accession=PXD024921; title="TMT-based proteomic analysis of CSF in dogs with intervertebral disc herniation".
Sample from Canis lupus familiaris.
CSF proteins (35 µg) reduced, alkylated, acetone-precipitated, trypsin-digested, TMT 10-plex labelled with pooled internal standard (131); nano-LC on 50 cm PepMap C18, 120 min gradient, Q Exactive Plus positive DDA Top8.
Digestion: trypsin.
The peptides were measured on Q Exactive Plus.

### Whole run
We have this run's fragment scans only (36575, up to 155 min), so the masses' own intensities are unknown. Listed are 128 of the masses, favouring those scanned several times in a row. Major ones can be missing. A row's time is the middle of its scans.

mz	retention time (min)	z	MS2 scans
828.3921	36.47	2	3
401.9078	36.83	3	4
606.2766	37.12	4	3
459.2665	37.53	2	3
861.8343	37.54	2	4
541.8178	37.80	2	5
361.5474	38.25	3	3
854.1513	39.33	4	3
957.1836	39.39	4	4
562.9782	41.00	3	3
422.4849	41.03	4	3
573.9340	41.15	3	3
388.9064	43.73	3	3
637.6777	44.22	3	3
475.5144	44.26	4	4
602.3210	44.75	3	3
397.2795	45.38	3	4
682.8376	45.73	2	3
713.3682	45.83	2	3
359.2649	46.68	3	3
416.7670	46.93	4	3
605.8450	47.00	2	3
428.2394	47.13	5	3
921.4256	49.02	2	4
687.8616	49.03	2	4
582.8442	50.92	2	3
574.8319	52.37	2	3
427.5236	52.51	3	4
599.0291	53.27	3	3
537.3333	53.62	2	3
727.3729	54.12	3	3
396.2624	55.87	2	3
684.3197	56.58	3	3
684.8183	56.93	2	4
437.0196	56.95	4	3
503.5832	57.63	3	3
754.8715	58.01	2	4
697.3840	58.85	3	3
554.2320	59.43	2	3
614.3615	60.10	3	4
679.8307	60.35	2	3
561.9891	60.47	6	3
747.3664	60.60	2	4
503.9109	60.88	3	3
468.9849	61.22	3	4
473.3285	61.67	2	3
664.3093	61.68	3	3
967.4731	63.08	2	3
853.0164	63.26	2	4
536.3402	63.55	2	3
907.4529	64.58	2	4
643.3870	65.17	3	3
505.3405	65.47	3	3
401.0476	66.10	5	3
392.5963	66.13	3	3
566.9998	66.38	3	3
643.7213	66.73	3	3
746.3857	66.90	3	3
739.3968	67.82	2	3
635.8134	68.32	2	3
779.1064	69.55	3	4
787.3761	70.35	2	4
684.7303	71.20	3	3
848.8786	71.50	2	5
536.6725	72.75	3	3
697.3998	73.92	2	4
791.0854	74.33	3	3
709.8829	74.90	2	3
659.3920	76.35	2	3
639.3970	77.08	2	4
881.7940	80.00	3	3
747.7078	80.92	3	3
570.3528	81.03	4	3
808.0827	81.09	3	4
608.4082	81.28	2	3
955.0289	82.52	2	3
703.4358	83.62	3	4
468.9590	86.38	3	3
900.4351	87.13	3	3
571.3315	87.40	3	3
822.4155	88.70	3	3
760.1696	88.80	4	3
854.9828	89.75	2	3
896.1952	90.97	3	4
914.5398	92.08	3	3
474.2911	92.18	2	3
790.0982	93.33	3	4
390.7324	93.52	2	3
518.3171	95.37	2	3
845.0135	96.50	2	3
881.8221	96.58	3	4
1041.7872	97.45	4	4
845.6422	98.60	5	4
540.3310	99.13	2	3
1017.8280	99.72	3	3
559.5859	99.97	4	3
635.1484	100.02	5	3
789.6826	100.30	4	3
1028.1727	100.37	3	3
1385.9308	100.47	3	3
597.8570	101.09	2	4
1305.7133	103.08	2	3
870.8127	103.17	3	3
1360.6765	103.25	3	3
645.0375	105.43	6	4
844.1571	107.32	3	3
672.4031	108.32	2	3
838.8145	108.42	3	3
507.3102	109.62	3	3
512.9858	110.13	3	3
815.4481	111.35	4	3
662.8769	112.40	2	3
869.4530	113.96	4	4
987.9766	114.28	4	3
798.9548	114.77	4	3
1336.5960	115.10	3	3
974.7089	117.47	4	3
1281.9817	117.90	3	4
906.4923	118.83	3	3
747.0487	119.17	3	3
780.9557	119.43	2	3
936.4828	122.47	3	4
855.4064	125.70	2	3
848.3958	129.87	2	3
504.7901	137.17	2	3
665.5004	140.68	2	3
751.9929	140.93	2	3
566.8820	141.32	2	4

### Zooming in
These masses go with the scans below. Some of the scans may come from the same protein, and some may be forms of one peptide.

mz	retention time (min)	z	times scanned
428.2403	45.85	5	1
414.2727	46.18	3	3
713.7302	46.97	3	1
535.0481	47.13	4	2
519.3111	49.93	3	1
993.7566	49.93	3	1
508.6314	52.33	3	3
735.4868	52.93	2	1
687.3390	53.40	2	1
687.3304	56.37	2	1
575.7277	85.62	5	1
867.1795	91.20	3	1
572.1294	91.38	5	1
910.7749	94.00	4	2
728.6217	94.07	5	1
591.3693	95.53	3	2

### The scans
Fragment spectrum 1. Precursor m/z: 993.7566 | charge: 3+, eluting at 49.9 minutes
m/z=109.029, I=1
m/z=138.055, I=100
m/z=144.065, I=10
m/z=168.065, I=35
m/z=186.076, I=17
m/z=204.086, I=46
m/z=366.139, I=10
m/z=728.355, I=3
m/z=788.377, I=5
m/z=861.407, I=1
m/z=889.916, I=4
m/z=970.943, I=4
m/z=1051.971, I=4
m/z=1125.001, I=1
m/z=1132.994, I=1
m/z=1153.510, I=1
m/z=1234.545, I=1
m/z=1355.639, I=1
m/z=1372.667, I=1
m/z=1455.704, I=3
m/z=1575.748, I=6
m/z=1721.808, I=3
Annotated peaks: no ion series assigned
Match: no peptide assigned

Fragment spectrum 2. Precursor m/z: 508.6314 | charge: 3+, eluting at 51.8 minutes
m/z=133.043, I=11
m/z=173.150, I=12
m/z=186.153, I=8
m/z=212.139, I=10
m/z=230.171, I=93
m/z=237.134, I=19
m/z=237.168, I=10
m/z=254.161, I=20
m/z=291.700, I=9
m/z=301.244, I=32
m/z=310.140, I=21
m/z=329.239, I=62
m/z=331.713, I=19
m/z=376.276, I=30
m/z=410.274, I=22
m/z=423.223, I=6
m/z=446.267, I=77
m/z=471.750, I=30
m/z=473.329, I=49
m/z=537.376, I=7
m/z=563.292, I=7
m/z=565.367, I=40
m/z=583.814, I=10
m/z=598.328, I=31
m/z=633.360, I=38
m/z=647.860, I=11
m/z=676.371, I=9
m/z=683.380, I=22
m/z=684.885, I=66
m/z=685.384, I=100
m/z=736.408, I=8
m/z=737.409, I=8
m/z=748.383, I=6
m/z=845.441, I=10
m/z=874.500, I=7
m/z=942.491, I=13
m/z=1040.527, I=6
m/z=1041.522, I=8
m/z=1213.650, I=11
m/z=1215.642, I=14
Annotated peaks:
y1+ +K(tmt): 376.276
y2+ +P: 473.329
y2++: 237.168
y3+ +C(cam): 633.360
y4+ +D: 748.383
y5+ +P: 845.441
y5++: 423.223
y6+ +P: 942.491
y6++: 471.750
y8++ +PR: 598.328
b1+ +(tmt)-V: 329.239
b3++ +PR: 291.700
b6++ +PPD: 446.267
b3-NH3+: 565.367
b4-NH3++: 331.713
b6-NH3+: 874.500
a1+: 301.244
PR internal: 254.161
PPD internal: 310.140
PRPPD internal: 563.292
imm. C(cam): 133.043
tag ion: 230.171
Match: (tmt)-VPRPPDC(cam)PK(tmt)
How sure: confident

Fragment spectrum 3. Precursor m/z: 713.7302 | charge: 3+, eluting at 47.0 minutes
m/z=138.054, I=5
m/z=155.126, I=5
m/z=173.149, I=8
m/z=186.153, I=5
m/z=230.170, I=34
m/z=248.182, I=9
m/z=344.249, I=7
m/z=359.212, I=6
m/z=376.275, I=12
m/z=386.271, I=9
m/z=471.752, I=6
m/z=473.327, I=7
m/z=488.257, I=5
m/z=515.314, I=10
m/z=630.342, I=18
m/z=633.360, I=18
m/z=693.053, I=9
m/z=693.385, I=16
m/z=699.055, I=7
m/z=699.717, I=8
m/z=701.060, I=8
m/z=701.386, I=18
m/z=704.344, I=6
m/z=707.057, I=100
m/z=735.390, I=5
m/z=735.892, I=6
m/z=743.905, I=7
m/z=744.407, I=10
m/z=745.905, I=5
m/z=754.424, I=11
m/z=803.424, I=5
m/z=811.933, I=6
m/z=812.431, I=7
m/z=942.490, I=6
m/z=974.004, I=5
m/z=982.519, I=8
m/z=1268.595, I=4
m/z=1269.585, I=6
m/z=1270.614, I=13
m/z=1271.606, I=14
Annotated peaks:
y1+ +K(tmt): 376.275
y2+ +P: 473.327
y3+ +C(cam): 633.360
y6+ +PPD: 942.490
y6++: 471.752
y11++: 754.424
y12++ +N(deam): 811.933
b1+ +(tmt)-R: 386.271
b2+ +E: 515.314
b3+ +N(deam): 630.342
y11-NH3++: 745.905
y12-NH3++: 803.424
b11-H2O++: 743.905
b11-NH3++: 744.407
prec-H2O+++: 707.057
tag ion: 230.170
y12++ isotope: 812.431
Match: (tmt)-REN(deam)GRVPRPPDC(cam)PK(tmt) picked at isotope +2
How sure: fairly confident

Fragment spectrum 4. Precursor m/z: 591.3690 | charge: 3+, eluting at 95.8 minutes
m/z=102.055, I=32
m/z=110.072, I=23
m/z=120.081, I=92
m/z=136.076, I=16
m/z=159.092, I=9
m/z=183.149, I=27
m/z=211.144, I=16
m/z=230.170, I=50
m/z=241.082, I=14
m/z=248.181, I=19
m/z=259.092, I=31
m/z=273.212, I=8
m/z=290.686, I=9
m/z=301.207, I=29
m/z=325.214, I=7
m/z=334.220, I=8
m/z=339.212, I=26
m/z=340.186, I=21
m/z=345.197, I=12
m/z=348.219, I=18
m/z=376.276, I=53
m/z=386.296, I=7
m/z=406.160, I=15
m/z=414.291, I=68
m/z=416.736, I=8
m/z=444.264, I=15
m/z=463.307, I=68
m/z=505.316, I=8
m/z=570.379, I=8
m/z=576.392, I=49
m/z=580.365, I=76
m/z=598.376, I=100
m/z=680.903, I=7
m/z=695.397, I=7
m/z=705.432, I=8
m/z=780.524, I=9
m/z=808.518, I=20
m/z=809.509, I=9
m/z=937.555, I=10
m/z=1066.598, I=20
Annotated peaks:
y1+ +K(tmt): 376.276
y2+ +S: 463.307
y3+ +I: 576.392
b1+ +(tmt)-A: 301.207
b2+ +L: 414.291
b4+ +PS: 598.376
b6+ +PI: 808.518
b7+ +E: 937.555
b4-H2O+: 580.365
a1+: 273.212
a2+: 386.296
a4+: 570.379
LP-CO internal: 183.149
LP internal: 211.144
PIE internal: 340.186
imm. E: 102.055
tag ion: 230.170
Match: (tmt)-ALPSPIERTISK(tmt) picked at isotope +2
How sure: confident

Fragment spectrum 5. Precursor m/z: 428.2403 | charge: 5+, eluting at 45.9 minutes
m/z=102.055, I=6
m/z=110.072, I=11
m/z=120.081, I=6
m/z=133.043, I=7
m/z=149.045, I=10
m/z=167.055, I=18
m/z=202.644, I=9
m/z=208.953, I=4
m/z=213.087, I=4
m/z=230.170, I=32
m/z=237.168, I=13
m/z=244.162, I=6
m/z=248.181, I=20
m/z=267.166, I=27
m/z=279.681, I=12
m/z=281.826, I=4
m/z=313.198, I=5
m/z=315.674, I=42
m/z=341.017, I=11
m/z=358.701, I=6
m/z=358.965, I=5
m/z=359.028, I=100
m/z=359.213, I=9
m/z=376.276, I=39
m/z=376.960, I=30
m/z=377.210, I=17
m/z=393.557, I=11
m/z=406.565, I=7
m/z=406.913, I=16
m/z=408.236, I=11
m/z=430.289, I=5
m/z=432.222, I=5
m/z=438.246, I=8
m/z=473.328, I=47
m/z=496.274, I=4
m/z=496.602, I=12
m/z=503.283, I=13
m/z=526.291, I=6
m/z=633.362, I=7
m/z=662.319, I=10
Compared with scan 2, the neutral mass is about 613.29 Da heavier. The peaks in common include scan 2's y1+, y2+, y2++ and y3+.
Annotated peaks:
y1+ +K(tmt): 376.276
y2+ +P: 473.328
y2++: 237.168
y3+ +C(cam): 633.362
y11+++: 503.283
b3++ +(tmt)-REN(deam): 315.674
b5+++ +GR: 281.826
GRV internal: 313.198
imm. E: 102.055
imm. C(cam): 133.043
tag ion: 230.170
Match: (tmt)-REN(deam)GRVPRPPDC(cam)PK(tmt)
How sure: tentative

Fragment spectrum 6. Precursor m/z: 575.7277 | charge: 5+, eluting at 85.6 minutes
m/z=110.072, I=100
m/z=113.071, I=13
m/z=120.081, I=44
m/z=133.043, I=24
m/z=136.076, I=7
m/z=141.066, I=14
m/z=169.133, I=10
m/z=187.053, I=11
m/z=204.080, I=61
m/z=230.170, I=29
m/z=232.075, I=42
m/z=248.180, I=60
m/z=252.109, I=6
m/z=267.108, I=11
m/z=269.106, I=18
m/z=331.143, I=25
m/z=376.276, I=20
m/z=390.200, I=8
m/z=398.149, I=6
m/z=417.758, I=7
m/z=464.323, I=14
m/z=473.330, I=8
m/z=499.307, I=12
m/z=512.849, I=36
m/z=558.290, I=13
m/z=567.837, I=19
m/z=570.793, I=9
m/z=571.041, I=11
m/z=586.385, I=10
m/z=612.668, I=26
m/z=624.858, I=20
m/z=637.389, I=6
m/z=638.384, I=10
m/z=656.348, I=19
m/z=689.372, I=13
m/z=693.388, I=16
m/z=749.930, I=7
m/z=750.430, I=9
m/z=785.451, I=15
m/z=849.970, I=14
Annotated peaks:
y1+ +K(tmt): 376.276
y2+ +P: 473.330
y4++ +PK(tmt): 464.323
y5++ +P: 512.849
y6++ +F: 586.385
b1+ +(tmt)-C(cam): 390.200
b3+ +PA: 558.290
imm. F: 120.081
imm. C(cam): 133.043
tag ion: 230.170
Match: (tmt)-C(cam)PAPEM(ox)LGGPSVFIFPPK(tmt)PK(tmt) picked at isotope +2
How sure: leaning
Next best: (tmt)-C(cam)PAP(ox)EMLGGPSVFIFPPK(tmt)PK(tmt) picked at isotope +2, doubtful; (tmt)-C(cam)PAPEMLGGP(ox)SVFIFPPK(tmt)PK(tmt) picked at isotope +2, doubtful
The peaks do not settle the modification site.

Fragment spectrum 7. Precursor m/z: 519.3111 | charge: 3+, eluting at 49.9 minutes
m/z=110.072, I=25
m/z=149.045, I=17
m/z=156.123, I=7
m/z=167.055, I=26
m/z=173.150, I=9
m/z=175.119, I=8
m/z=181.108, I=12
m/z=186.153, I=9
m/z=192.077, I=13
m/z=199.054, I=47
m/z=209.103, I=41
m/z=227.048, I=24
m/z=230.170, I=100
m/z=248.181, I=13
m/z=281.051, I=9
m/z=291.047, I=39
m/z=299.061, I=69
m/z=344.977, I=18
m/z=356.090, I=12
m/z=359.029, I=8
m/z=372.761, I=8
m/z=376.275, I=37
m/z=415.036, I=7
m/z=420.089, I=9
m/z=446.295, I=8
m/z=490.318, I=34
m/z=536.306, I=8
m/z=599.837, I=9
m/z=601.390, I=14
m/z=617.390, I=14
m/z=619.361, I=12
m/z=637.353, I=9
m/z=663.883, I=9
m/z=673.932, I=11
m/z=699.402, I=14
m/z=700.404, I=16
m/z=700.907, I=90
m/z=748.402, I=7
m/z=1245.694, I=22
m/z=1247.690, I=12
Annotated peaks:
y1+ +K(tmt): 376.275
y2+ +C(cam): 536.306
y3+ +T: 637.353
tag ion: 230.170
Match: (tmt)-GK(tmt)QFTC(cam)K(tmt)
How sure: fairly confident

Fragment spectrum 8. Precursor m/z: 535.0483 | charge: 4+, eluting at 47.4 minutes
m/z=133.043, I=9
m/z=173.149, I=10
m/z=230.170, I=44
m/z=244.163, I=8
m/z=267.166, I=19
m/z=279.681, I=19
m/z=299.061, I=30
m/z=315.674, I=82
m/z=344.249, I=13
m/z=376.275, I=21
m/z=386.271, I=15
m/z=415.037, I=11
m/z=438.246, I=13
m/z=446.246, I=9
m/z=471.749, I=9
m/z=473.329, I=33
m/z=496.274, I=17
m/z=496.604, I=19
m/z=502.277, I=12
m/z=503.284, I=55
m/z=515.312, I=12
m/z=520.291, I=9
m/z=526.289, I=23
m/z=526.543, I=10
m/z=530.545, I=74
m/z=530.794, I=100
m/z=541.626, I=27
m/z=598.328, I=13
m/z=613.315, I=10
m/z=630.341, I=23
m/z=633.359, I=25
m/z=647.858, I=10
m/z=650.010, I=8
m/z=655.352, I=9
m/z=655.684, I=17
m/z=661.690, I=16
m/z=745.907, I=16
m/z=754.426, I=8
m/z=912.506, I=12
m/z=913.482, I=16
Against scan 2, the neutral mass is about 613.29 Da heavier. Recurring here: scan 2's y1+, y2+, y3+, y6++ and y8++.
Annotated peaks:
y1+ +K(tmt): 376.275
y2+ +P: 473.329
y3+ +C(cam): 633.359
y6++ +PPD: 471.749
y8++ +PR: 598.328
y9++ +V: 647.858
y11++ +GR: 754.426
y11+++: 503.284
y12+++ +N(deam): 541.626
b1+ +(tmt)-R: 386.271
b2+ +E: 515.312
b3+ +N(deam): 630.341
b3++: 315.674
b7++: 520.291
b11+++: 502.277
y11-NH3++: 745.907
b3-NH3+: 613.315
prec-H2O++++: 530.545
prec-NH3++++: 530.794
imm. C(cam): 133.043
tag ion: 230.170
Match: (tmt)-REN(deam)GRVPRPPDC(cam)PK(tmt)
How sure: confident

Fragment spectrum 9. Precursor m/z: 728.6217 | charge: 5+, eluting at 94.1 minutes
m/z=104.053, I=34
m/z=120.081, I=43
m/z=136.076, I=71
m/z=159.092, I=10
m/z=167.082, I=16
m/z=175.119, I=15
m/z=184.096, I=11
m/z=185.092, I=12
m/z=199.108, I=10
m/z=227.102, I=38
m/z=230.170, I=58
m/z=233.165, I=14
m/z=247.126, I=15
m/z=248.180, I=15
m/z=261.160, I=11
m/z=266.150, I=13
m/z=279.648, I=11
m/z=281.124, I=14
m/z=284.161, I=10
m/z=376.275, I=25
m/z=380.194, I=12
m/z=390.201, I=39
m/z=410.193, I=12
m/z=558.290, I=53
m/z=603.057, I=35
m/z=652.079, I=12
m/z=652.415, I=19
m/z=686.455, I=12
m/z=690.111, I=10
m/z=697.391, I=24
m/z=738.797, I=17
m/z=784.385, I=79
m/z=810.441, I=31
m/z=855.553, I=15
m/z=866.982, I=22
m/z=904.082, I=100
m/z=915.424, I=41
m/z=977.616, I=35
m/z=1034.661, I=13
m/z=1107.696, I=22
Annotated peaks:
y1+ +R: 175.119
y6+: 686.455
y11++: 855.553
y12++ +P: 904.082
y12+++: 603.057
y13++ +F: 977.616
y13+++: 652.079
y15++ +FI: 1107.696
y15+++: 738.797
b1+ +(tmt)-C(cam): 390.201
b3+ +PA: 558.290
b5+ +PE: 784.385
b6+ +M: 915.424
PS-H2O internal: 167.082
PS internal: 185.092
PE-CO internal: 199.108
PE internal: 227.102
FI-CO internal: 233.165
FI internal: 261.160
PAP internal: 266.150
PSV internal: 284.161
imm. M: 104.053
imm. F: 120.081
tag ion: 230.170
y13+++ isotope: 652.415
Match: (tmt)-C(cam)PAPEMLGGPSVFIFPPK(tmt)PK(tmt)DTLLIAR
How sure: fairly confident

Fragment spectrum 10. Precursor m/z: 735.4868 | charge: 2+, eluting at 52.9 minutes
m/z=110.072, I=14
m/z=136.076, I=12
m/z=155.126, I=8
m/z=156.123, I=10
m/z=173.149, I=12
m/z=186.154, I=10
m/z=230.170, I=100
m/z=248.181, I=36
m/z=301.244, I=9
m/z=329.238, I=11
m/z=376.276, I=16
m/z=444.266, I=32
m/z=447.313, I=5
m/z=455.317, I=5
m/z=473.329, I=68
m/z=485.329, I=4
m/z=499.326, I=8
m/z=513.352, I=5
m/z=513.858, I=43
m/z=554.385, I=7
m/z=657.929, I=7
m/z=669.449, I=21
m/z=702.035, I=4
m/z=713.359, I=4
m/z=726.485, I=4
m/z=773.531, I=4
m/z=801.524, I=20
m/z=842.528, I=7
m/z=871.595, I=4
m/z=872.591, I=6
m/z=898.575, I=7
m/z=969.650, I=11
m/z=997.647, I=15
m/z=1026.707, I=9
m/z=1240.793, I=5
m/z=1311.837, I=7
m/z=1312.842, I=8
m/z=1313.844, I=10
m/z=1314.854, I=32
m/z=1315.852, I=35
Annotated peaks:
y1+ +K(tmt): 376.276
y2+ +P: 473.329
y4+ +PV: 669.449
y5+ +K(tmt): 1026.707
y5++: 513.858
b1+ +(tmt)-V: 329.238
b2+ +D: 444.266
b3+ +K(tmt): 801.524
b4+ +P: 898.575
b5+ +V: 997.647
b5++: 499.326
y2-H2O+: 455.317
y3-H2O+: 554.385
a1+: 301.244
a3+: 773.531
a5+: 969.650
prec-H2O++: 726.485
tag ion: 230.170
Match: (tmt)-VDK(tmt)PVPK(tmt)
How sure: confident

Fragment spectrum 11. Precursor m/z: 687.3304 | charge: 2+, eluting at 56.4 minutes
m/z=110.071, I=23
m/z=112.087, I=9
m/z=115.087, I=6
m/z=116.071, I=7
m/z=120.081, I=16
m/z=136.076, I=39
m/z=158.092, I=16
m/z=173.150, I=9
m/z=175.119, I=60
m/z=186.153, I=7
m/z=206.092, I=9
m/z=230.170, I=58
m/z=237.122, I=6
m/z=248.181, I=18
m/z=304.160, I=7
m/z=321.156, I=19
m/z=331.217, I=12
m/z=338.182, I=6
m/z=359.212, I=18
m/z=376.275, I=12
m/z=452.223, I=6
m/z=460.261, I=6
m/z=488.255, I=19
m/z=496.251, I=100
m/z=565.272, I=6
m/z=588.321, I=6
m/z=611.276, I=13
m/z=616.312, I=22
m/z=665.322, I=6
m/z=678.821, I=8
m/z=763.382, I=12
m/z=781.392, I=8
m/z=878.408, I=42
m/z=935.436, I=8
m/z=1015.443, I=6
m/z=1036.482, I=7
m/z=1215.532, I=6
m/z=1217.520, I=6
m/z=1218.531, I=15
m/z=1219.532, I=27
Annotated peaks:
y1+ +R: 175.119
y2+ +Y: 338.182
y4+ +GT: 496.251
y5+ +N(deam): 611.276
y8+ +EQF: 1015.443
b1+ +(tmt)-E: 359.212
b2+ +E: 488.255
b3+ +Q: 616.312
b4+ +F: 763.382
b5+ +N(deam): 878.408
b6+ +G: 935.436
b7+ +T: 1036.482
y1-NH3+: 158.092
y2-NH3+: 321.156
a1+: 331.217
a2+: 460.261
a3+: 588.321
prec-NH3++: 678.821
imm. R-NH3: 112.087
imm. F: 120.081
imm. Y: 136.076
tag ion: 230.170
Match: (tmt)-EEQFN(deam)GTYR
How sure: confident

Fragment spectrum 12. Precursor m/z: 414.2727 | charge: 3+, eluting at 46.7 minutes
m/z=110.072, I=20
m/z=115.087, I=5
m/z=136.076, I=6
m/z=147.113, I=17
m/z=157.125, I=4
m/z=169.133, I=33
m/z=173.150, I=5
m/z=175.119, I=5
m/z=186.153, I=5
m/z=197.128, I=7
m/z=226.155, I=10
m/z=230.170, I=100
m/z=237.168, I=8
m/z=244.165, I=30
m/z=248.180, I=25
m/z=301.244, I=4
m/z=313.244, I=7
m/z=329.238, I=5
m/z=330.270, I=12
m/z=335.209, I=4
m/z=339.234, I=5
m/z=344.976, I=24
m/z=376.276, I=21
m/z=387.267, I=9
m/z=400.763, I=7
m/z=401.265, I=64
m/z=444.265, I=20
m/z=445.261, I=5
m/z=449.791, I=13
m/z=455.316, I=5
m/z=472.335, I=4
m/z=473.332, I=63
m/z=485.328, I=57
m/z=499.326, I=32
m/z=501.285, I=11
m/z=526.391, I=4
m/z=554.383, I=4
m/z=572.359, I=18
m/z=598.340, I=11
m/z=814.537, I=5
Relative to scan 10, the neutral mass is about 229.16 Da lighter. The peaks in common include scan 10's y1+ and y2+. Shifted by that mass: scan 10's b3+ to 572.359.
Annotated peaks:
y1+ +K(tmt): 376.276
y2+ +P: 473.332
y2++: 237.168
b3+ +VDK(tmt): 572.359
b4++ +P: 335.209
y2-H2O+: 455.316
y3-H2O+: 554.383
tag ion: 230.170
Match: VDK(tmt)PVPK(tmt)
How sure: fairly confident

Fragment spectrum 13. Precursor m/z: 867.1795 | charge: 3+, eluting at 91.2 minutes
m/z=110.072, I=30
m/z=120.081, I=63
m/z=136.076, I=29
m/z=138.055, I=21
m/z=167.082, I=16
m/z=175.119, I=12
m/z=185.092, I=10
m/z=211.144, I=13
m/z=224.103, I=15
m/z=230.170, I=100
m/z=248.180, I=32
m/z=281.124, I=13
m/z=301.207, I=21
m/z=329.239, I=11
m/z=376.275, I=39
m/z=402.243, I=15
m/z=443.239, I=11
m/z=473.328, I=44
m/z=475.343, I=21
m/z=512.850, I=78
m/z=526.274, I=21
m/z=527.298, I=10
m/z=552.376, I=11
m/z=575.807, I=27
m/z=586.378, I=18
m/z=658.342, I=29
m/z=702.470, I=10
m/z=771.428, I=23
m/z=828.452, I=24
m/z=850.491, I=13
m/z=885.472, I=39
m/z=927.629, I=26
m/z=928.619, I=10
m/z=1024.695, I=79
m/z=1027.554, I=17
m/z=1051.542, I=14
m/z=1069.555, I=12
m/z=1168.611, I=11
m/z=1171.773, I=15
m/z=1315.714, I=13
Annotated peaks:
y1+ +K(tmt): 376.275
y2+ +P: 473.328
y4+ +PK(tmt): 927.629
y5+ +P: 1024.695
y5++: 512.850
y6+ +F: 1171.773
y6++: 586.378
b1+ +(tmt)-A: 301.207
b3+ +PE: 527.298
b4+ +M: 658.342
b5+ +L: 771.428
b6+ +G: 828.452
b7+ +G: 885.472
b9+ +PS: 1069.555
b10+ +V: 1168.611
b9-H2O+: 1051.542
PS-H2O internal: 167.082
PS internal: 185.092
imm. F: 120.081
tag ion: 230.170
Match: (tmt)-APEMLGGPSVFIFPPK(tmt)PK(tmt)
How sure: confident

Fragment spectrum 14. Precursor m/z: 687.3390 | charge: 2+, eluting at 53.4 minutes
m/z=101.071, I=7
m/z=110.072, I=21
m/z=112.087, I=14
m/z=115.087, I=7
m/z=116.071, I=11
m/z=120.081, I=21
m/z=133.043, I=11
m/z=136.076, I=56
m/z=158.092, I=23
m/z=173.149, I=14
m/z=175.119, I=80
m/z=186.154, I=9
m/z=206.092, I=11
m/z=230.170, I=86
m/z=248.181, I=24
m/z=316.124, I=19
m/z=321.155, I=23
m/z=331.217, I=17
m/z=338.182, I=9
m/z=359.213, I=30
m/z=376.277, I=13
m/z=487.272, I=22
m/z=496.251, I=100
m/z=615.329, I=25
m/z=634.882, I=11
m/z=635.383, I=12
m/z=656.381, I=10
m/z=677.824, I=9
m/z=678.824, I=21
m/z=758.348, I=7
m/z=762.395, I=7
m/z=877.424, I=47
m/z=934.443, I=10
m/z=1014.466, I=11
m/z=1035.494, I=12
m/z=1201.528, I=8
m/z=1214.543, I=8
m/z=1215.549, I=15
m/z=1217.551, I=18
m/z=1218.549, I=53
Annotated peaks:
y1+ +R: 175.119
y2+ +Y: 338.182
y4+ +GT: 496.251
y8+: 1014.466
b1+ +(tmt)-E: 359.213
b5+: 877.424
b6+ +G: 934.443
b7+ +T: 1035.494
y1-NH3+: 158.092
y2-NH3+: 321.155
a1+: 331.217
imm. Q: 101.071
imm. R-NH3: 112.087
imm. F: 120.081
imm. Y: 136.076
tag ion: 230.170
Match: (tmt)-EEQFNGTYR picked at isotope +1
How sure: fairly confident

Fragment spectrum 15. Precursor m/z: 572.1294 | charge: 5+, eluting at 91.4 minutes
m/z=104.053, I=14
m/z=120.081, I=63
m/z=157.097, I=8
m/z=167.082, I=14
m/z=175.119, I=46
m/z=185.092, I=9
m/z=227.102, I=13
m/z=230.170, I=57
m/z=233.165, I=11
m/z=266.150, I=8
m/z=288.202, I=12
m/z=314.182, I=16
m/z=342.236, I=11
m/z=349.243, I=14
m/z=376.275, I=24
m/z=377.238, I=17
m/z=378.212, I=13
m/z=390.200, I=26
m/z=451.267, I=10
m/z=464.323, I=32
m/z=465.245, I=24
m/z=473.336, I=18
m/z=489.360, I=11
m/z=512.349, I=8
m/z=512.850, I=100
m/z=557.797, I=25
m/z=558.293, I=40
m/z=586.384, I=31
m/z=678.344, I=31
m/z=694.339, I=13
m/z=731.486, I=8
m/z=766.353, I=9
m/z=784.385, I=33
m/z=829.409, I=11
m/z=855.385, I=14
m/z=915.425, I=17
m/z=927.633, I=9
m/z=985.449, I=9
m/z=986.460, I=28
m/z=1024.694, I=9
Compared with scan 13, this peptide measures about 257.09 Da heavier. Shared peaks include that scan's y1+, y4+, y5+, y5++ and y6++. Shifted by that mass: that scan's b1+ to 558.293 (b3+ here), b3+ to 784.385 (b5+ here), b4+ to 915.425 (b6+ here).
Annotated peaks:
y1+ +K(tmt): 376.275
y4+ +PK(tmt)P: 927.633
y4++: 464.323
y5+ +P: 1024.694
y5++: 512.850
y5+++: 342.236
y6++ +F: 586.384
b1+ +(tmt)-C(cam): 390.200
b3+ +PA: 558.293
b5+ +PE: 784.385
b6+ +M: 915.425
PS-CO internal: 157.097
PS-H2O internal: 167.082
PS internal: 185.092
PE internal: 227.102
PAP internal: 266.150
imm. M: 104.053
imm. F: 120.081
tag ion: 230.170
Match: (tmt)-C(cam)PAPEMLGGPSVFIFPPK(tmt)PK(tmt)
How sure: fairly confident

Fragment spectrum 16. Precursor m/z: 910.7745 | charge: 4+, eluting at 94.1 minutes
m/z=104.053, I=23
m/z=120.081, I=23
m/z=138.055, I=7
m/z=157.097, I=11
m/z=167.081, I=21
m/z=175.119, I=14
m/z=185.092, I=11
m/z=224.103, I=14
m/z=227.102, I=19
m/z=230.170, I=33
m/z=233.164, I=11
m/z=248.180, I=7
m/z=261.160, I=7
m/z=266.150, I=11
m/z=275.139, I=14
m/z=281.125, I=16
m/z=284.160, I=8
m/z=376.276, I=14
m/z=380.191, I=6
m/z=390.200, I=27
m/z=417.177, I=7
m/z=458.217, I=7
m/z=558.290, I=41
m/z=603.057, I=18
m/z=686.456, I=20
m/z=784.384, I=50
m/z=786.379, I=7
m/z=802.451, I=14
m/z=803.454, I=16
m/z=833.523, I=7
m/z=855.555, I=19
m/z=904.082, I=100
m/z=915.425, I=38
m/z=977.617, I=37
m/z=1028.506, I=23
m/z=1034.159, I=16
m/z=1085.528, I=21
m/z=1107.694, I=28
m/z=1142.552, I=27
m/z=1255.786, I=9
Annotated peaks:
y1+ +R: 175.119
y6+: 686.456
y9+ +PK(tmt)D: 1255.786
y11++ +PK(tmt): 855.555
y12++ +P: 904.082
y12+++: 603.057
y13++ +F: 977.617
y14++ +I: 1034.159
y15++ +F: 1107.694
b1+ +(tmt)-C(cam): 390.200
b3+ +PA: 558.290
b5+ +PE: 784.384
b6+ +M: 915.425
b7+ +L: 1028.506
b8+ +G: 1085.528
b9+ +G: 1142.552
PS-CO internal: 157.097
PS-H2O internal: 167.081
PS internal: 185.092
PE internal: 227.102
FI-CO internal: 233.164
FI internal: 261.160
PAP internal: 266.150
PSV internal: 284.160
imm. M: 104.053
imm. F: 120.081
tag ion: 230.170
Match: (tmt)-C(cam)PAPEMLGGPSVFIFPPK(tmt)PK(tmt)DTLLIAR picked at isotope +1
How sure: confident

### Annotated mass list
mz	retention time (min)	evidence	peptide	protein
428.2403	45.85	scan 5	(tmt)-REN(deam)GRVPRPPDC(cam)PK(tmt) (uncertain)	Ig-like domain-containing protein (A0A8C0Q6U1), if the peptide is right
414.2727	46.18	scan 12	VDK(tmt)PVPK(tmt)	Ig-like domain-containing protein (A0A8C0Q6U1)
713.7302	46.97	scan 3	(tmt)-REN(deam)GRVPRPPDC(cam)PK(tmt) picked at isotope +2	Ig-like domain-containing protein (A0A8C0Q6U1)
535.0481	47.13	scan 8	(tmt)-REN(deam)GRVPRPPDC(cam)PK(tmt)	Ig-like domain-containing protein (A0A8C0Q6U1)
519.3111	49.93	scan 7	(tmt)-GK(tmt)QFTC(cam)K(tmt)	Ig-like domain-containing protein (A0A8C0Q6U1)
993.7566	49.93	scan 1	unassigned	-
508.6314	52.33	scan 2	(tmt)-VPRPPDC(cam)PK(tmt)	Ig-like domain-containing protein (A0A8C0Q6U1)
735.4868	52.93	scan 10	(tmt)-VDK(tmt)PVPK(tmt)	Ig-like domain-containing protein (A0A8C0Q6U1)
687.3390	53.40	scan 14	(tmt)-EEQFNGTYR picked at isotope +1	Ig-like domain-containing protein (A0A8C0Q6U1)
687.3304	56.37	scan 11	(tmt)-EEQFN(deam)GTYR	Ig-like domain-containing protein (A0A8C0Q6U1)
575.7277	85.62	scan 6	(tmt)-C(cam)PAPEM(ox)LGGPSVFIFPPK(tmt)PK(tmt) picked at isotope +2 (site uncertain)	Ig-like domain-containing protein (A0A8C0Q6U1)
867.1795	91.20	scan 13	(tmt)-APEMLGGPSVFIFPPK(tmt)PK(tmt)	Ig-like domain-containing protein (A0A8C0Q6U1)
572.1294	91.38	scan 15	(tmt)-C(cam)PAPEMLGGPSVFIFPPK(tmt)PK(tmt)	Ig-like domain-containing protein (A0A8C0Q6U1)
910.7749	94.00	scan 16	(tmt)-C(cam)PAPEMLGGPSVFIFPPK(tmt)PK(tmt)DTLLIAR picked at isotope +1	Ig-like domain-containing protein (A0A8C0Q6U1)
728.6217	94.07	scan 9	(tmt)-C(cam)PAPEMLGGPSVFIFPPK(tmt)PK(tmt)DTLLIAR	Ig-like domain-containing protein (A0A8C0Q6U1)
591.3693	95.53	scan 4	(tmt)-ALPSPIERTISK(tmt) picked at isotope +2	Ig-like domain-containing protein (A0A8C0Q6U1)

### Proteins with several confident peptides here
- Scans 2, 3, 4, 6, 7, 8, 9, 10, 11, 12, 13, 14, 15 and 16: 9 peptides of Ig-like domain-containing protein (A0A8C0Q6U1). These scans cover residues 232-279, 317-325, 340-346 and 351-362 of its 473 residues. Scan 5 may belong here too.